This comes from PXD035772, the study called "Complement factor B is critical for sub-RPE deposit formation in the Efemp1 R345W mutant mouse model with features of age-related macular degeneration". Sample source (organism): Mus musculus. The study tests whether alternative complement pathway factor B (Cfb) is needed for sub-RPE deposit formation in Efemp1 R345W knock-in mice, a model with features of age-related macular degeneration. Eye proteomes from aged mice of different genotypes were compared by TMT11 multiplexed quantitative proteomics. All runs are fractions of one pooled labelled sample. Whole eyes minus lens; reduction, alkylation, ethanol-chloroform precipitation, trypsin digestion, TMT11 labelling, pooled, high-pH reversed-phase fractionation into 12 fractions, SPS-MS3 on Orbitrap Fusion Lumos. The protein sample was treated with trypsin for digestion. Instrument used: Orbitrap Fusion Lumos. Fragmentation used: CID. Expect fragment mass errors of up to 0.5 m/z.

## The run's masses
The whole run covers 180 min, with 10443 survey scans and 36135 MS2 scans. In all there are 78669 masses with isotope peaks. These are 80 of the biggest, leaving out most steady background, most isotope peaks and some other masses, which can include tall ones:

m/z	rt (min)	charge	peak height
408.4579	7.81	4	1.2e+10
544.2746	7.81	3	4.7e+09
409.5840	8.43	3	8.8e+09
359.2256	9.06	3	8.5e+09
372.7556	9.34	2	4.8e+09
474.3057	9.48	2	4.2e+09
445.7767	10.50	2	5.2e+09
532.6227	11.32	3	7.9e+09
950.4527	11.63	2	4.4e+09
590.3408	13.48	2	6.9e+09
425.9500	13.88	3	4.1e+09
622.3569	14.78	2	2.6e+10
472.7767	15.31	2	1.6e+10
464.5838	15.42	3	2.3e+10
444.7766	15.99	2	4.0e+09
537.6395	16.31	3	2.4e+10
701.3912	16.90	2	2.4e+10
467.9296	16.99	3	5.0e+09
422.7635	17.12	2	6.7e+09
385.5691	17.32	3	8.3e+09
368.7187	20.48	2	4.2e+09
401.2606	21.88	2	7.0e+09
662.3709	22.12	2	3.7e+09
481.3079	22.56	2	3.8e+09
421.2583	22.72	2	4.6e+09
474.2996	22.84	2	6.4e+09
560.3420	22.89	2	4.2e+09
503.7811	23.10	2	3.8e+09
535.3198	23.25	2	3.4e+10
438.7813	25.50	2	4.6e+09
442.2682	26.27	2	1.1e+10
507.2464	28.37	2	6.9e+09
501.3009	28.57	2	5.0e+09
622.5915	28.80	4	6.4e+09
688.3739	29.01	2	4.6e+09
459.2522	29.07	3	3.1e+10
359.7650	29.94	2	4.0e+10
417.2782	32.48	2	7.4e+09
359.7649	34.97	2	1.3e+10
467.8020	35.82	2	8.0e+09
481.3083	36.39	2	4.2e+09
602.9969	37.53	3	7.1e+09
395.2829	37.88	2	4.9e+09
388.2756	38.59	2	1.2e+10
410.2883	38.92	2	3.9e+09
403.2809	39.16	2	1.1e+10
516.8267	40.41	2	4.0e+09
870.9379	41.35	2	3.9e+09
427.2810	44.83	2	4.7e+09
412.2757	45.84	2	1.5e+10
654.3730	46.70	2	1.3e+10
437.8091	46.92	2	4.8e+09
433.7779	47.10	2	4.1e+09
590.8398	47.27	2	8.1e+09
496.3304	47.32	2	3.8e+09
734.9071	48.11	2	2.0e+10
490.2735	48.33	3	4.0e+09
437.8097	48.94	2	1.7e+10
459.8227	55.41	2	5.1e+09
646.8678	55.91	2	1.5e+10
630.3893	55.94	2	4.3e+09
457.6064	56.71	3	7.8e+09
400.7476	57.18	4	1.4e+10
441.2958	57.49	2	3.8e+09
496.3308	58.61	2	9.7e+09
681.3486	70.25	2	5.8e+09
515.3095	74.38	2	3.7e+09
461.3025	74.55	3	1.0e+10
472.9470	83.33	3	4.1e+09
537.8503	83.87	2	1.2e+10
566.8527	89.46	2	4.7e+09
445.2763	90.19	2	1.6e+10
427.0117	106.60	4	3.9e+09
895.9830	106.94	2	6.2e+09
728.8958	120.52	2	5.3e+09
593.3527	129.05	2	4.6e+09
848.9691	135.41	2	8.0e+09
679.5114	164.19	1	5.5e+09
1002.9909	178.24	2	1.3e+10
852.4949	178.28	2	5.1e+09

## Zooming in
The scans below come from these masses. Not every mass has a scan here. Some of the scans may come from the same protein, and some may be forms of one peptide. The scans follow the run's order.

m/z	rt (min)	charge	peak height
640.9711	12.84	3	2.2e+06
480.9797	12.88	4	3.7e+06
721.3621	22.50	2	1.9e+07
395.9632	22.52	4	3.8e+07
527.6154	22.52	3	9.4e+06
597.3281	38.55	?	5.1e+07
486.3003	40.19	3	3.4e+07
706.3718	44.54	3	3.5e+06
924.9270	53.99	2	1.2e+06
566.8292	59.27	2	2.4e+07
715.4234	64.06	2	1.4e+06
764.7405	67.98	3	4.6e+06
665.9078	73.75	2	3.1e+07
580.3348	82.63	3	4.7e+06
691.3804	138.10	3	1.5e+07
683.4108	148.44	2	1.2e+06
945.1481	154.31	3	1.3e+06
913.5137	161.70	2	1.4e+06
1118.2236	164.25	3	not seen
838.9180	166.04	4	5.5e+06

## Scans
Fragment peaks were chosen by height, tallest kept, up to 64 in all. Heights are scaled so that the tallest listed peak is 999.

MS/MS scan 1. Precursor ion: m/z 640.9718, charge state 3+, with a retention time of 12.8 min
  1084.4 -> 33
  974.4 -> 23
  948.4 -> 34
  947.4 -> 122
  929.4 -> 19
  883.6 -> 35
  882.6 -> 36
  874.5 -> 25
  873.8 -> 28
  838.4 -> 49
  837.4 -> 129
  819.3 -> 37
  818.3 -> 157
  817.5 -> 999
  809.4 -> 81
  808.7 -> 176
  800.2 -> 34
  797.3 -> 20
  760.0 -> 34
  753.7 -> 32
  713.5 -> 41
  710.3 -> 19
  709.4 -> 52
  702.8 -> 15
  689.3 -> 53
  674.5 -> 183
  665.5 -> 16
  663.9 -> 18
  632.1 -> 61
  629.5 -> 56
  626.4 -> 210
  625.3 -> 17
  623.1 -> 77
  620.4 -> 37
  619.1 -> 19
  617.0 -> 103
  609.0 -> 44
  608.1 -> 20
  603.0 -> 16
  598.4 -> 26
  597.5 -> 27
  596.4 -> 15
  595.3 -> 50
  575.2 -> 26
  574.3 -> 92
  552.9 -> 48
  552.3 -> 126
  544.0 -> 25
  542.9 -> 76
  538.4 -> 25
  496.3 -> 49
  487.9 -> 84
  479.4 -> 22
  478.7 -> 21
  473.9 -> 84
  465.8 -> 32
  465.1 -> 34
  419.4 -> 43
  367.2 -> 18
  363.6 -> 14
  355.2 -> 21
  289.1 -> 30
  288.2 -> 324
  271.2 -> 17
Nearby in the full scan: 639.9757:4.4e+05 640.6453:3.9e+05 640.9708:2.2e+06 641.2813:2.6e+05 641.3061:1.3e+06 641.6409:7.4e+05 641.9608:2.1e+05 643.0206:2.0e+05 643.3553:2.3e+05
Call: [TMT6plex]-HEVNQHEEDGNDLR - 99%
Peak labels:
288.2	y2
574.3	y5
689.3	y6
947.4	y8
1084.4	y9
542.9	y9(2+)
713.5	y12(2+)
367.2	b1
496.3	b2
595.3	b3
709.4	b4
355.2	b4(2+)
837.4	b5
974.4	b6
487.9	b6(2+)
552.3	b7(2+)
617.0	b8(2+)
674.5	b9(2+)
760.0	b11(2+)
817.5	b12(2+)
873.8	b13(2+)
808.7	b12-18(2+) or b12-17(2+)
575.2	y5 iso1
596.4	b3 iso1
710.3	b4 iso1
838.4	b5 iso1
948.4	y8 iso1

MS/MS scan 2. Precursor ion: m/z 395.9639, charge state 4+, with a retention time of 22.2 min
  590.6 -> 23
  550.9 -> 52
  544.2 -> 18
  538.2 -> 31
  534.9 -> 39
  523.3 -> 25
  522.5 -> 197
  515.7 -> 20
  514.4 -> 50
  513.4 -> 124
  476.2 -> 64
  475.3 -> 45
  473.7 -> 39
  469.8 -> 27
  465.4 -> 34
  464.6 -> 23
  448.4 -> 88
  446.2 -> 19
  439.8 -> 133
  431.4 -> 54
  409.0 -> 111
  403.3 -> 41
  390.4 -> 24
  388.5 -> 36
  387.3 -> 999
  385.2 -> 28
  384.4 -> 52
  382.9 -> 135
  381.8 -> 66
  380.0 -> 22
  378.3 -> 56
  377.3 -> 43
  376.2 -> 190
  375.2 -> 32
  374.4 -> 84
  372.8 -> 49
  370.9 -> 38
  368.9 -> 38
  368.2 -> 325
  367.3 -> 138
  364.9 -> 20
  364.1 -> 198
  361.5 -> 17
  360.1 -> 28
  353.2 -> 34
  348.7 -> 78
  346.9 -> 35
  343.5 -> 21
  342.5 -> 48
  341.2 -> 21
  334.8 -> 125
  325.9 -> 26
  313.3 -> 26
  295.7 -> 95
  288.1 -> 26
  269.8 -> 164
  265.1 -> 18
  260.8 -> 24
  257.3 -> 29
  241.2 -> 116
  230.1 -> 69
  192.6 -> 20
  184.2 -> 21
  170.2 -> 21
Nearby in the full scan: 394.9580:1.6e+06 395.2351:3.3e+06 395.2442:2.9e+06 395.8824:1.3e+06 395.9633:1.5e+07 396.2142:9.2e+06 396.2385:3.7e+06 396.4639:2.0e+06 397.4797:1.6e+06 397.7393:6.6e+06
Call: [TMT6plex]-HNGPENW[Trp->Kynurenin]HK[TMT6plex] - 90%
Peak labels:
376.2	y1
513.4	y2
522.5	y6(2+)
367.3	b1
241.2	b2(2+)
538.2	b3
269.8	b3(2+)
382.9	b5(2+)
439.8	b6(2+)
377.3	y1 iso1
514.4	y2 iso1

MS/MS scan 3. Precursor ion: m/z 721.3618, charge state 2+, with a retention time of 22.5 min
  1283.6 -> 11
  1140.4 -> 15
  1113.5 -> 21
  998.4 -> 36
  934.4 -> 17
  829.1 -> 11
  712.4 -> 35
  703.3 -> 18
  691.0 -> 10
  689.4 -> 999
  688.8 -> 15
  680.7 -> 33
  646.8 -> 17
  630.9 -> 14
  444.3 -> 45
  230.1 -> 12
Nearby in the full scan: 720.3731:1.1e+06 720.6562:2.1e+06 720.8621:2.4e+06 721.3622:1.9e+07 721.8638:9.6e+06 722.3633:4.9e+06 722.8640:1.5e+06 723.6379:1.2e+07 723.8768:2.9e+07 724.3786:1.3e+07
Call: [TMT6plex]-VDNGSGM[Oxidation]C[Carbamidomethyl]K[TMT6plex] - 70%
Peak labels:
998.4	y7
1113.5	y8
444.3	b2
712.4	precursor-18(2+)

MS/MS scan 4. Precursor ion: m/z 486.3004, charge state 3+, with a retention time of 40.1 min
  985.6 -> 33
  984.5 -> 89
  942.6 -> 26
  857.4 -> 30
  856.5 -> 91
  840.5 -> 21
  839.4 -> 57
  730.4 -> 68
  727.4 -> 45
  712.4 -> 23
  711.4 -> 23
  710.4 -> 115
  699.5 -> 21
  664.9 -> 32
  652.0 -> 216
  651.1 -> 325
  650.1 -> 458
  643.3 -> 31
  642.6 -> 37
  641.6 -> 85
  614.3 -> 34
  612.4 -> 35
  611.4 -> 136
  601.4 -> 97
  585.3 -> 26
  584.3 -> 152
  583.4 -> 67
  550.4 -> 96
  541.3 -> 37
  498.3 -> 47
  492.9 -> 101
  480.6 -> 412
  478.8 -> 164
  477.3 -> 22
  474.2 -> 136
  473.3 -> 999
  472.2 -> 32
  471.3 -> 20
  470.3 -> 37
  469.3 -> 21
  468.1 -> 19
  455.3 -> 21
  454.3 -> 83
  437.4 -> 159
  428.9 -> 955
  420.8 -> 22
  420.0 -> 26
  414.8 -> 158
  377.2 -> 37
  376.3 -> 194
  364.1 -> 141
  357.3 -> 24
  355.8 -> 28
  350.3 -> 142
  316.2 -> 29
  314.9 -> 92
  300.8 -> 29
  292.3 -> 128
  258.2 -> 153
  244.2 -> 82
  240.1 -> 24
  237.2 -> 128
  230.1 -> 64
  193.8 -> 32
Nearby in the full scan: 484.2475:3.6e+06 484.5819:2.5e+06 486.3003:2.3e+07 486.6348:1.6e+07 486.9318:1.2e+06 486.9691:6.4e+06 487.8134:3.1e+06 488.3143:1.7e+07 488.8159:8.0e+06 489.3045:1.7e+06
Call: [TMT6plex]-REIVEQPK[TMT6plex] - 99%
Peak labels:
376.3	y1
473.3	y2
237.2	y2(2+)
601.4	y3
730.4	y4
942.6	y6
258.2	b2(2+)
314.9	b3(2+)
727.4	b4
364.1	b4(2+)
856.5	b5
428.9	b5(2+)
984.5	b6
492.9	b6(2+)
541.3	b7(2+)
583.4	y3-18
584.3	y3-17
498.3	b2-17
611.4	b3-17
710.4	b4-17
839.4	b5-17
480.6	precursor-18(3+)
377.2	y1 iso1
474.2	y2 iso1
585.3	y3-17 iso1
612.4	b3-17 iso1
711.4	b4-17 iso1
840.5	b5-17 iso1
857.4	b5 iso1
985.6	b6 iso1

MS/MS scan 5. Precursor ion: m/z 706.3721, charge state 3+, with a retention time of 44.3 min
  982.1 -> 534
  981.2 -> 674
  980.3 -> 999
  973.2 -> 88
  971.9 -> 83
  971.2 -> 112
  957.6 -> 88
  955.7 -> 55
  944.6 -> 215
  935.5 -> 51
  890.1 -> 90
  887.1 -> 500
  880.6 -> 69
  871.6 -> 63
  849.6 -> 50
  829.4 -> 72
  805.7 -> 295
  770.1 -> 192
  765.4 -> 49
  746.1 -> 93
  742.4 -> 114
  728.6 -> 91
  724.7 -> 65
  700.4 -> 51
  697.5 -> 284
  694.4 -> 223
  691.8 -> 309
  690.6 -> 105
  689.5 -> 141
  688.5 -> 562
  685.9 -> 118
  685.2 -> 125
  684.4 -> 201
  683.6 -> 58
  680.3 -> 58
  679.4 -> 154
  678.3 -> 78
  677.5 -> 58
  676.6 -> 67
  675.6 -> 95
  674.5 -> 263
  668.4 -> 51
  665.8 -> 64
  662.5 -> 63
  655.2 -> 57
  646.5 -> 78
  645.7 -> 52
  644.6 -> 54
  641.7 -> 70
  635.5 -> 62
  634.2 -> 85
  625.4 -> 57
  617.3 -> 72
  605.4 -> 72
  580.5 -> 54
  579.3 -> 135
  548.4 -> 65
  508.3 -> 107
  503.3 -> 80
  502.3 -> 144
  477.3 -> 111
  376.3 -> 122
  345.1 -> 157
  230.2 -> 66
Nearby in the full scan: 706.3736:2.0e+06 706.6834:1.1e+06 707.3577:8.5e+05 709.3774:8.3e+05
Call: [TMT6plex]-DYAYSQTSGGRPGATK[TMT6plex] - 99%
Peak labels:
376.3	y1
477.3	y2
548.4	y3
605.4	y4
688.5	y12(2+)
770.1	y13(2+)
805.7	y14(2+)
887.1	y15(2+)
345.1	b1
508.3	b2
579.3	b3
742.4	b4
829.4	b5
957.6	b6
871.6	b15(2+)
684.4	y5-18
679.4	y12-18(2+)
580.5	b3 iso1

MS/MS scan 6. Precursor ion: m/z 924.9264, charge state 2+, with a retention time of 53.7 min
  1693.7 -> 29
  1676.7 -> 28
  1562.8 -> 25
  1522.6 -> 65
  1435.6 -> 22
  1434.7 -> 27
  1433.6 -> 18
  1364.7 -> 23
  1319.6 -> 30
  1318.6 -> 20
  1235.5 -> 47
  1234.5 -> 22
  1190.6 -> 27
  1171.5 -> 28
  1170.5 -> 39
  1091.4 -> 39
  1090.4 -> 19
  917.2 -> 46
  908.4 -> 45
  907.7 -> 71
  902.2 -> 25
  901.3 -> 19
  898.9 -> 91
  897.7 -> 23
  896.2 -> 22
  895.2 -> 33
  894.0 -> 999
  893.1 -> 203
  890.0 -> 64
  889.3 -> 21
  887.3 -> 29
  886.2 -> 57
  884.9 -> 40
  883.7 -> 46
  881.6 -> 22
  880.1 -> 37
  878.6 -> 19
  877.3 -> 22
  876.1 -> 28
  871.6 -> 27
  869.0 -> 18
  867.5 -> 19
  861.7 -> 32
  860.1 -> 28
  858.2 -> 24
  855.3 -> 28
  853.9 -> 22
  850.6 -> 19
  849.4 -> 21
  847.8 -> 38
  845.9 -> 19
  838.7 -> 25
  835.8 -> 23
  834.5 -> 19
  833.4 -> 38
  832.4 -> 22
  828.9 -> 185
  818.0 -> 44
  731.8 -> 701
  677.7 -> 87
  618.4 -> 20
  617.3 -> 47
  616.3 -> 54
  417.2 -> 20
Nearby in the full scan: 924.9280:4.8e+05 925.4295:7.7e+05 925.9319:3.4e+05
Call: [TMT6plex]-AAEDM[Oxidation]PEAEQDLER - 60%
Peak labels:
417.2	y3
616.3	b4
832.4	a6

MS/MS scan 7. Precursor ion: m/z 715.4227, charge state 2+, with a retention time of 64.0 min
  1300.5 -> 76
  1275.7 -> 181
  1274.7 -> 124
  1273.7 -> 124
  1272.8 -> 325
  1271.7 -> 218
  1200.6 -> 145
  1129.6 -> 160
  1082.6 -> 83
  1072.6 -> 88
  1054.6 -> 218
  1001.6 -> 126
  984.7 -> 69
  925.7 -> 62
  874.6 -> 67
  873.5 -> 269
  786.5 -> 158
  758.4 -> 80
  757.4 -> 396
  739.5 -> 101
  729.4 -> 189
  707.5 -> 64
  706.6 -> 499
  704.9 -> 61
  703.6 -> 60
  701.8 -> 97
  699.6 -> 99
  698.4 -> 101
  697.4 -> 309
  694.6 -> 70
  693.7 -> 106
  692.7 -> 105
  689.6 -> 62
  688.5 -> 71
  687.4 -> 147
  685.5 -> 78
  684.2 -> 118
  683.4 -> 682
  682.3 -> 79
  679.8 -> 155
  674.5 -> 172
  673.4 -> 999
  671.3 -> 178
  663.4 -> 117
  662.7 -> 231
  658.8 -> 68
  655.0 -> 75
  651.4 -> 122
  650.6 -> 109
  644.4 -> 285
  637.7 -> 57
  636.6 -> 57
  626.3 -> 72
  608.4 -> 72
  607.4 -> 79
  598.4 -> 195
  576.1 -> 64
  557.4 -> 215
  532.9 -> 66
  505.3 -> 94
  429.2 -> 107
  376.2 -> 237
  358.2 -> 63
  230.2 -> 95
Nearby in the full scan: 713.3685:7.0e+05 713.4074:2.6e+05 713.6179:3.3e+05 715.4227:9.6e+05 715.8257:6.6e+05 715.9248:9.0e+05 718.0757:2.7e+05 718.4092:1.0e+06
Call: [TMT6plex]-AGAQSLPAEK[TMT6plex] - 99%
Peak labels:
376.2	y1
505.3	y2
673.4	y4
786.5	y5
873.5	y6
1001.6	y7
1072.6	y8
1129.6	y9
429.2	b3
557.4	b4
644.4	b5
757.4	b6
925.7	b8
1054.6	b9
984.7	y7-17
626.3	b5-18
739.5	b6-18
729.4	a6
706.6	precursor-18(2+)
674.5	y4 iso1
758.4	b6 iso1
874.6	y6 iso1

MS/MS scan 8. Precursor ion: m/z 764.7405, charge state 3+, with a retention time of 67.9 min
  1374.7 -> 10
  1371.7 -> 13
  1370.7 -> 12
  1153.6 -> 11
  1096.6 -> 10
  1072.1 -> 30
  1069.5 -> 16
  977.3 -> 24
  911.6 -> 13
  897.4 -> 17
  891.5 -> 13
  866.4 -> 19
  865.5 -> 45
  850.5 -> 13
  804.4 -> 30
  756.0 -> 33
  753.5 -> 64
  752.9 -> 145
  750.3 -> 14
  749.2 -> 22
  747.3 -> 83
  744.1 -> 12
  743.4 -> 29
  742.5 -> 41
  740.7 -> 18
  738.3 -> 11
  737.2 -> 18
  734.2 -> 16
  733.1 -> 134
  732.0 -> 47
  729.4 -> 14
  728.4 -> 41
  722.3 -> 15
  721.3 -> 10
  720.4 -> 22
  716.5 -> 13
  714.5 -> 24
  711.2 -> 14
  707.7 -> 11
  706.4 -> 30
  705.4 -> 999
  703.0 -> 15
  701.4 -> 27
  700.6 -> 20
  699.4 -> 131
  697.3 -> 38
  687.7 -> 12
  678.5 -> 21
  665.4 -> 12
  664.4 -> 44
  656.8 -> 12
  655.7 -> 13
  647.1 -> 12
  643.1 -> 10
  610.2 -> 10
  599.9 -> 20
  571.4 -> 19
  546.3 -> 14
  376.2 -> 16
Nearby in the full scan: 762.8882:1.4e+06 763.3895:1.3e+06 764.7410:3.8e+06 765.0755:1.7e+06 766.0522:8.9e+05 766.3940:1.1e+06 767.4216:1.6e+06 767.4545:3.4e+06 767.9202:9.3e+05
Call: no confident match

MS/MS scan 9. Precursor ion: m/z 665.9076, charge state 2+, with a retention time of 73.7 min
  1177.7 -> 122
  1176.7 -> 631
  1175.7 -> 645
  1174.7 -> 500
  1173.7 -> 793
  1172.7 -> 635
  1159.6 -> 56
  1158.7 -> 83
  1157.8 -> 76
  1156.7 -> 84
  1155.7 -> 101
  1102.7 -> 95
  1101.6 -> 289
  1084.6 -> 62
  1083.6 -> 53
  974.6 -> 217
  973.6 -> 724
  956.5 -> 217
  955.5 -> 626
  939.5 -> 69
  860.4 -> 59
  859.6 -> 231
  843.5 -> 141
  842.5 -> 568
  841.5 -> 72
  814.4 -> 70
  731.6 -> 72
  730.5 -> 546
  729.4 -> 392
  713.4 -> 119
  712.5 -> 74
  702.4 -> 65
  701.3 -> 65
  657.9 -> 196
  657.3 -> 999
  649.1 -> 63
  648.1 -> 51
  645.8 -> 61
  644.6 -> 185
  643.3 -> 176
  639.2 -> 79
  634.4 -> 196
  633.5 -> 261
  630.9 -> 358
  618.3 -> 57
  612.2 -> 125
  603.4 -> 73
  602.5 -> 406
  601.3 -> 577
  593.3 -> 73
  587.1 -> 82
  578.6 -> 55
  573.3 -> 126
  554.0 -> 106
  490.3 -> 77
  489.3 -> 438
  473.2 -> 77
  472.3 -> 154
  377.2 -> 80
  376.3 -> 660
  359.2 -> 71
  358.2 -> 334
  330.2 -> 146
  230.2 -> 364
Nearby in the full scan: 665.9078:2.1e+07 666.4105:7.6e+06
Call: [TMT6plex]-QNEQLLK[TMT6plex] - 99%
Peak labels:
376.3	y1
489.3	y2
602.5	y3
730.5	y4
859.6	y5
973.6	y6
358.2	b1
472.3	b2
601.3	b3
729.4	b4
842.5	b5
955.5	b6
713.4	y4-17
841.5	y5-18
330.2	a1
573.3	a3
701.3	a4
814.4	a5
657.3	precursor-18(2+)
377.2	y1 iso1
490.3	y2 iso1
603.4	y3 iso1
731.6	y4 iso1
843.5	b5 iso1
860.4	y5 iso1
956.5	b6 iso1
974.6	y6 iso1

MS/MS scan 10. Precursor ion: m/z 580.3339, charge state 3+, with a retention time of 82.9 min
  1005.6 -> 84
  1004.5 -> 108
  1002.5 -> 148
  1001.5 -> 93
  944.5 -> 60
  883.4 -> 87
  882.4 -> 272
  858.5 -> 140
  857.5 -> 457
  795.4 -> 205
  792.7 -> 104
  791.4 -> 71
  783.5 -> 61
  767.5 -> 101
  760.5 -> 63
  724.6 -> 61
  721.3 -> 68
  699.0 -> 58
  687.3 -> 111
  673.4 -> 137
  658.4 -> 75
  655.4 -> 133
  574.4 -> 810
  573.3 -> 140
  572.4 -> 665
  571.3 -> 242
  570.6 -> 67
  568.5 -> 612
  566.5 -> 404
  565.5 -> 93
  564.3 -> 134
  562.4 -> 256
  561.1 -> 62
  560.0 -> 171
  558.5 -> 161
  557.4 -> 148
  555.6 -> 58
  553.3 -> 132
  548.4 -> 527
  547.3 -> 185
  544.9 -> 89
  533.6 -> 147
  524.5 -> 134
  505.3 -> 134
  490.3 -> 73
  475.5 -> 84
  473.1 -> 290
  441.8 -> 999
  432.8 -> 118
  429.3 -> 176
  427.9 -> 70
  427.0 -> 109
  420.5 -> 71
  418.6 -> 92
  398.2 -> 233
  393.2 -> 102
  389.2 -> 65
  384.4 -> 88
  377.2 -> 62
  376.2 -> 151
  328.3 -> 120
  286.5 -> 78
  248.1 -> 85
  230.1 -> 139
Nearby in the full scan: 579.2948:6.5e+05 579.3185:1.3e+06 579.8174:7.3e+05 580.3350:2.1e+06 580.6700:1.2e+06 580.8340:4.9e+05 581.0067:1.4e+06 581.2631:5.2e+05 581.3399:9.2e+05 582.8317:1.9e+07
Call: [TMT6plex]-LMPSHSPSTPVK[TMT6plex] - 99%
Peak labels:
376.2	y1
475.5	y2
572.4	y3
673.4	y4
760.5	y5
857.5	y6
429.3	y6(2+)
944.5	y7
473.1	y7(2+)
699.0	y11(2+)
571.3	b3
658.4	b4
795.4	b5
398.2	b5(2+)
882.4	b6
441.8	b6(2+)
490.3	b7(2+)
533.6	b8(2+)
655.4	y4-18
553.3	b3-18
432.8	b6-18(2+)
574.4	precursor-18(3+)
573.3	y3 iso1
858.5	y6 iso1
883.4	b6 iso1

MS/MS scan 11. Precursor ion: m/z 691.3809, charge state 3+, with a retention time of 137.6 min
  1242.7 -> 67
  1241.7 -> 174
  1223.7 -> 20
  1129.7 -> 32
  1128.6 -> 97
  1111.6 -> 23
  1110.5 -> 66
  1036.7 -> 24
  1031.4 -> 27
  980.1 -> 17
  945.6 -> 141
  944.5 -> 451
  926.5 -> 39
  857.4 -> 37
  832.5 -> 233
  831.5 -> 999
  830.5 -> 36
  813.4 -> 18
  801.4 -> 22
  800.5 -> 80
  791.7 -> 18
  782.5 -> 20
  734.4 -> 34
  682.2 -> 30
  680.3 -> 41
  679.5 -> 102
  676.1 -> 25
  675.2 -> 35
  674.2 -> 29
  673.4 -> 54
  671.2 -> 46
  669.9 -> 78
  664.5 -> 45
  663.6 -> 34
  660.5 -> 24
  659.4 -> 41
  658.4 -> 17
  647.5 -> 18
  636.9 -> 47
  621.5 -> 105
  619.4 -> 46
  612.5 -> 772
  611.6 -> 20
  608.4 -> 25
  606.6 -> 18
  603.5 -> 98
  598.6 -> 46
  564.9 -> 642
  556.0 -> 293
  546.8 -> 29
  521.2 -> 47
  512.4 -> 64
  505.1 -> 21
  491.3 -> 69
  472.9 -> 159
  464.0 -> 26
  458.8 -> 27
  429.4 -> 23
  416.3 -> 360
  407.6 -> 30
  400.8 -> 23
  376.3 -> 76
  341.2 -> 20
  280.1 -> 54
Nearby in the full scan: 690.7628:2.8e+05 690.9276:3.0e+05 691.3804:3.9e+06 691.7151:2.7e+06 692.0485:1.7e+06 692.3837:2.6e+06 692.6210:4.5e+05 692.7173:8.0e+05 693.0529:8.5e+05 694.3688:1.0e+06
Call: [TMT6plex]-ALGSLEGSPSLPDQDK[TMT6plex] - 99%
Peak labels:
376.3	y1
491.3	y2
619.4	y3
734.4	y4
831.5	y5
416.3	y5(2+)
608.4	y9(2+)
636.9	y10(2+)
800.5	b6
857.4	b7
1241.7	b11
621.5	b11(2+)
669.9	b12(2+)
512.4	b9-18(2+)
1223.7	b11-18
612.5	b11-18(2+)
472.9	b8(2+) or y6(2+)
556.0	b10-18(2+) or y8-18(2+)
564.9	y8(2+) or b10(2+)
944.5	y6 or b8
1128.6	y8 or b10
832.5	y5 iso1
1242.7	b11 iso1

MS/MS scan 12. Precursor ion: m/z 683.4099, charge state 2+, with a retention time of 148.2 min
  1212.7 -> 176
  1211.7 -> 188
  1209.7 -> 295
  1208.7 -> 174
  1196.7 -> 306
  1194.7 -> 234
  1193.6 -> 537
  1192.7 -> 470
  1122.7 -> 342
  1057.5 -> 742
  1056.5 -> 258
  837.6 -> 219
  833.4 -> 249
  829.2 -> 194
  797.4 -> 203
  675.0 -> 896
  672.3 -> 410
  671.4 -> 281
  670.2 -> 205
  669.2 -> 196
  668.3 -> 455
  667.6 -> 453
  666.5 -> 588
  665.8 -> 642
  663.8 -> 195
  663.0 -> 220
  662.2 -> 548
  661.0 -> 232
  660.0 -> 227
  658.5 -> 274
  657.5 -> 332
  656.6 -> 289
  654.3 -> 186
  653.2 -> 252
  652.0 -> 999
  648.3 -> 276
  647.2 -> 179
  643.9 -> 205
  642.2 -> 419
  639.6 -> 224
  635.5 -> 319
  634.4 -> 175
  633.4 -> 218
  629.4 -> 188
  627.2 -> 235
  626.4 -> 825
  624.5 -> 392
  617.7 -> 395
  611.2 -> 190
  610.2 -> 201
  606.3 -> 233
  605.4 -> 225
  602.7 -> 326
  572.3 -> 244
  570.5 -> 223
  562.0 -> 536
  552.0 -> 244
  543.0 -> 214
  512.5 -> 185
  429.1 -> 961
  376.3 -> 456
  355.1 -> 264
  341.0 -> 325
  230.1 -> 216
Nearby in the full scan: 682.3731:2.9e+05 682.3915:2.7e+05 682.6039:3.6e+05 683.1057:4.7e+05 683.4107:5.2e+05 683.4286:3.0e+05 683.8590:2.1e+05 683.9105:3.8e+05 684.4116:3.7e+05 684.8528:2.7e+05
Call: unassigned

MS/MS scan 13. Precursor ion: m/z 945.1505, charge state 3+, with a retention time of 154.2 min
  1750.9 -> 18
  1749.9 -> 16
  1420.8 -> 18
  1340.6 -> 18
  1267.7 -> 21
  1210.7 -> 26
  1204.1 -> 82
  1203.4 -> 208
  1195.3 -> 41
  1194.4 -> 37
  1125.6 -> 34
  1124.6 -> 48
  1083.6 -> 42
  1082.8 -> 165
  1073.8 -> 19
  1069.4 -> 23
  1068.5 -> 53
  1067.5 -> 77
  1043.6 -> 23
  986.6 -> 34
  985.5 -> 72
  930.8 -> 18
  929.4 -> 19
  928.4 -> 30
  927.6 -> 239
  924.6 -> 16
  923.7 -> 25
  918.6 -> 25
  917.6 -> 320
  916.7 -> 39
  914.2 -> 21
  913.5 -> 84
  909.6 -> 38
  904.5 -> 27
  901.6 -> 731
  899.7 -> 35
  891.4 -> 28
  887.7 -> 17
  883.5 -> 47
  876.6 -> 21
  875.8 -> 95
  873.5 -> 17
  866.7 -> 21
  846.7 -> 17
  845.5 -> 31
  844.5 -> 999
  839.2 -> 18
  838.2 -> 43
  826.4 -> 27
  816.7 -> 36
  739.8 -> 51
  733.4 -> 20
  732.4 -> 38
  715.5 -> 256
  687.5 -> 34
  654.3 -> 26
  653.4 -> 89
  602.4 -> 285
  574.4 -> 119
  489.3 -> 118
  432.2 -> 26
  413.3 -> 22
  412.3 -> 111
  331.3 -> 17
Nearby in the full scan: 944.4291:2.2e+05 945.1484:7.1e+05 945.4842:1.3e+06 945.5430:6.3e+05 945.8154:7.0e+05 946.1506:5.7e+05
Call: none found

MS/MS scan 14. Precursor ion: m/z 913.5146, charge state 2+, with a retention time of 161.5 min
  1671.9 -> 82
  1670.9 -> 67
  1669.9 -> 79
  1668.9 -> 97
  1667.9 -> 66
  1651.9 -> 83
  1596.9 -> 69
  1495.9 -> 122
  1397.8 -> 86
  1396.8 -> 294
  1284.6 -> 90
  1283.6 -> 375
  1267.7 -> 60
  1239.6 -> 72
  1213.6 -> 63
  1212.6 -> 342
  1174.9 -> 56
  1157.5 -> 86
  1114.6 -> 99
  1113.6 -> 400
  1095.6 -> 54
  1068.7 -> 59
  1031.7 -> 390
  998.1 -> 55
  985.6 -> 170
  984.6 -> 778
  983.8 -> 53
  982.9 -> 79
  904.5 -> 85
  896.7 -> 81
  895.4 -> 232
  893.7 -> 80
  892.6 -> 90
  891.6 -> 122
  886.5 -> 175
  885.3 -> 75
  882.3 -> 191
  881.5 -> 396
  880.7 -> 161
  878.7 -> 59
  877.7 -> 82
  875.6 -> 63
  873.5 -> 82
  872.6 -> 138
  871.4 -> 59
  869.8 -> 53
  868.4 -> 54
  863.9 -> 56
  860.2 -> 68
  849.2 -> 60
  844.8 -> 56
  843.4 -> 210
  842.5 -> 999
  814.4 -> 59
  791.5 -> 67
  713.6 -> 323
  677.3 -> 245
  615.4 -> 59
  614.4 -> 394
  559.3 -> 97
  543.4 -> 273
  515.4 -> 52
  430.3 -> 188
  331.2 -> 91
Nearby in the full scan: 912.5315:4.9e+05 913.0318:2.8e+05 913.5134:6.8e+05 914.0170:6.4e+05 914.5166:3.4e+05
Call: [TMT6plex]-TVLAVEAAPGELVGDR - 99%
Peak labels:
559.3	y5
984.6	y10
1113.6	y11
1212.6	y12
1283.6	y13
1396.8	y14
1495.9	y15
331.2	b1
430.3	b2
543.4	b3
614.4	b4
713.6	b5
1267.7	b11
1651.9	b15
1095.6	y11-18
515.4	a3
814.4	a6
1239.6	a11
842.5	b6 or y8
895.4	y9-18 or b7-18
904.5	precursor-18(2+)
615.4	b4 iso1
985.6	y10 iso1
1114.6	y11 iso1
1213.6	y12 iso1
1284.6	y13 iso1
1397.8	y14 iso1

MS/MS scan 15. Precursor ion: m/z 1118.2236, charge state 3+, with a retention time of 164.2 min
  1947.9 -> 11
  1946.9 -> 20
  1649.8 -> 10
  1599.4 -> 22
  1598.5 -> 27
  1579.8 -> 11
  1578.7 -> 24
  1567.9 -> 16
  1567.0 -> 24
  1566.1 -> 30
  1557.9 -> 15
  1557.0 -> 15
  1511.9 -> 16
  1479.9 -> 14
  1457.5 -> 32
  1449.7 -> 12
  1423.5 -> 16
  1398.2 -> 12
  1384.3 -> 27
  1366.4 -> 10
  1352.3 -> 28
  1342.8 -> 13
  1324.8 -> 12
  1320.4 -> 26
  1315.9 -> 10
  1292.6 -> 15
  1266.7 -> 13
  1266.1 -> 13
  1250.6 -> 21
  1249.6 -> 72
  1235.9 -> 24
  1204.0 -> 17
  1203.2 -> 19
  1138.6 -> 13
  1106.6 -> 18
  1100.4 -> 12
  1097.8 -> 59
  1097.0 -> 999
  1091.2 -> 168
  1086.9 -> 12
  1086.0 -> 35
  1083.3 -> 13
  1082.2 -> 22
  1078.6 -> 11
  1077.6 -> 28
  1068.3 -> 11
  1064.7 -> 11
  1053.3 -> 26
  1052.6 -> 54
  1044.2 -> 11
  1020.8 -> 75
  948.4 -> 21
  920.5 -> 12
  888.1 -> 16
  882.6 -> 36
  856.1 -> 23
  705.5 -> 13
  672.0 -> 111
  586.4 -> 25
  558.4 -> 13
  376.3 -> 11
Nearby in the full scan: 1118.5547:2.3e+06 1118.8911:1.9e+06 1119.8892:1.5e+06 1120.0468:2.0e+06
Call: [TMT6plex]-TLNFNEEGDAEEAM[Oxidation]VDNW[Trp->Kynurenin]RPAQPLK[TMT6plex] - 85%
Peak labels:
586.4	y3
882.6	y6
672.0	y9(2+)
1052.6	y16(2+)
1077.6	b7
1249.6	b9
1449.7	b11
1578.7	b12
1235.9	b19(2+)
1320.4	b21(2+)
1384.3	b22(2+)
1020.8	y7-18
1078.6	b7 iso1
1250.6	b9 iso1
1579.8	b12 iso1

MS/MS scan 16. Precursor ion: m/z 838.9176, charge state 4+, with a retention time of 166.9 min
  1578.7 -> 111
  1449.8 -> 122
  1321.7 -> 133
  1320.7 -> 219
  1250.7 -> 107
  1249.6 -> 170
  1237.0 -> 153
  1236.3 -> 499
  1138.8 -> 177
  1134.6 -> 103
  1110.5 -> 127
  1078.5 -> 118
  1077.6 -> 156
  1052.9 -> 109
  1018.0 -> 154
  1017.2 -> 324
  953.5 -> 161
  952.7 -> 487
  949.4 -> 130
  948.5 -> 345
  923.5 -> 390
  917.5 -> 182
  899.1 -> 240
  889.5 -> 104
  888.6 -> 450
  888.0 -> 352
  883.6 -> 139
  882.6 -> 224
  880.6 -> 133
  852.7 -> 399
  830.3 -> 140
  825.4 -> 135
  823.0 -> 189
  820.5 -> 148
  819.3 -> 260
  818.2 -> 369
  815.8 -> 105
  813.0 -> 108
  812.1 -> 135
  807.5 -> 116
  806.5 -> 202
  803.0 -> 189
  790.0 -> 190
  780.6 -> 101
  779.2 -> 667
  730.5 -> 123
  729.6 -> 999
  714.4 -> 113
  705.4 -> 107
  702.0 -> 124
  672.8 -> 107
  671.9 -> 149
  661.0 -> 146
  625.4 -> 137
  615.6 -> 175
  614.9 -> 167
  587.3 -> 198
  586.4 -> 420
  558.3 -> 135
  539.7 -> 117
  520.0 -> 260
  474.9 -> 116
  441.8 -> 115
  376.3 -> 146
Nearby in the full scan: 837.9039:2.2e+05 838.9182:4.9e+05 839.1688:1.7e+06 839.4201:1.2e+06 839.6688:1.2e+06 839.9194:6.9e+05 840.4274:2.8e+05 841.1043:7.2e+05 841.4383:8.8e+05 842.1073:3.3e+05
The same neutral mass as scan 15, at another charge, but 3 min later. The peaks in common include scan 15's b9, b11, b12, b19(2+), y3, y6, y9(2+) and y16(2+).
Call: [TMT6plex]-TLNFNEEGDAEEAM[Oxidation]VDNW[Trp->Kynurenin]RPAQPLK[TMT6plex] - 90%
Peak labels:
376.3	y1
586.4	y3
714.4	y4
882.6	y6
441.8	y6(2+)
520.0	y7(2+)
614.9	y8(2+)
671.9	y9(2+)
729.6	y10(2+)
779.2	y11(2+)
852.7	y12(2+)
888.0	y13(2+)
952.7	y14(2+)
1017.2	y15(2+)
1052.9	y16(2+)
1110.5	y17(2+)
1138.8	y18(2+)
558.3	b3
705.4	b4
474.9	b6(2+)
1077.6	b7
1134.6	b8
1249.6	b9
1449.8	b11
1578.7	b12
790.0	b12(2+)
825.4	b13(2+)
899.1	b14(2+)
1236.3	b19(2+)
948.5	b6 or b15(2+)
587.3	y3 iso1
883.6	y6 iso1
1078.5	b7 iso1
1250.7	b9 iso1

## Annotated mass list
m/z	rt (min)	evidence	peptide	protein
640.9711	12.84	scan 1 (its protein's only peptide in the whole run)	[TMT6plex]-HEVNQHEEDGNDLR	Custos (rests on one peptide)
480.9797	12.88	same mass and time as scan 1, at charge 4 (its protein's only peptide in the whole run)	[TMT6plex]-HEVNQHEEDGNDLR	Custos (rests on one peptide)
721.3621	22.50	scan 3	[TMT6plex]-VDNGSGM[Oxidation]C[Carbamidomethyl]K[TMT6plex] (uncertain)	Actb (or a close relative), if the peptide is right
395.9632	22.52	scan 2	[TMT6plex]-HNGPENW[Trp->Kynurenin]HK[TMT6plex]	Ca2
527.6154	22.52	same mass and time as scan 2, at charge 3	[TMT6plex]-HNGPENW[Trp->Kynurenin]HK[TMT6plex]	Ca2
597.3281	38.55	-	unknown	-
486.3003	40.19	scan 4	[TMT6plex]-REIVEQPK[TMT6plex]	Mybpc2
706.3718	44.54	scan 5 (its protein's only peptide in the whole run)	[TMT6plex]-DYAYSQTSGGRPGATK[TMT6plex]	Itga2 (rests on one peptide)
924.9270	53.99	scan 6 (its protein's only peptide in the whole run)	[TMT6plex]-AAEDM[Oxidation]PEAEQDLER (uncertain)	Apba1, if the peptide is right (rests on one peptide)
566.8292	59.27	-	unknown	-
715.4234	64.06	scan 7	[TMT6plex]-AGAQSLPAEK[TMT6plex]	Akap12
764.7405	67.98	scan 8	unknown	-
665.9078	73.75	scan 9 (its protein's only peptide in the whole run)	[TMT6plex]-QNEQLLK[TMT6plex]	Plcb4 (rests on one peptide)
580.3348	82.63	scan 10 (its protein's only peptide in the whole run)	[TMT6plex]-LMPSHSPSTPVK[TMT6plex]	Uncharacterized protein (Q3UM69) (rests on one peptide)
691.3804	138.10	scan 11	[TMT6plex]-ALGSLEGSPSLPDQDK[TMT6plex]	Akap12
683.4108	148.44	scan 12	unknown	-
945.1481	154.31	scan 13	unknown	-
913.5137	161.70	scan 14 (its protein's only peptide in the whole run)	[TMT6plex]-TVLAVEAAPGELVGDR	Tbc1d2b (rests on one peptide)
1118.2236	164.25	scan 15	[TMT6plex]-TLNFNEEGDAEEAM[Oxidation]VDNW[Trp->Kynurenin]RPAQPLK[TMT6plex]	Ca2
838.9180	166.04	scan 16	[TMT6plex]-TLNFNEEGDAEEAM[Oxidation]VDNW[Trp->Kynurenin]RPAQPLK[TMT6plex]	Ca2

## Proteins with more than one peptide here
- Scans 2, 15 and 16: 2 peptides of Carbonic anhydrase 2 (Ca2, P00920). These scans cover residues 10-18 and 227-251 of its 260 residues.
- Scans 7 and 11: 2 peptides of A-kinase anchor protein 12 (Akap12, Q9WTQ5). These scans cover residues 1348-1363 and 1404-1413 of its 1684 residues.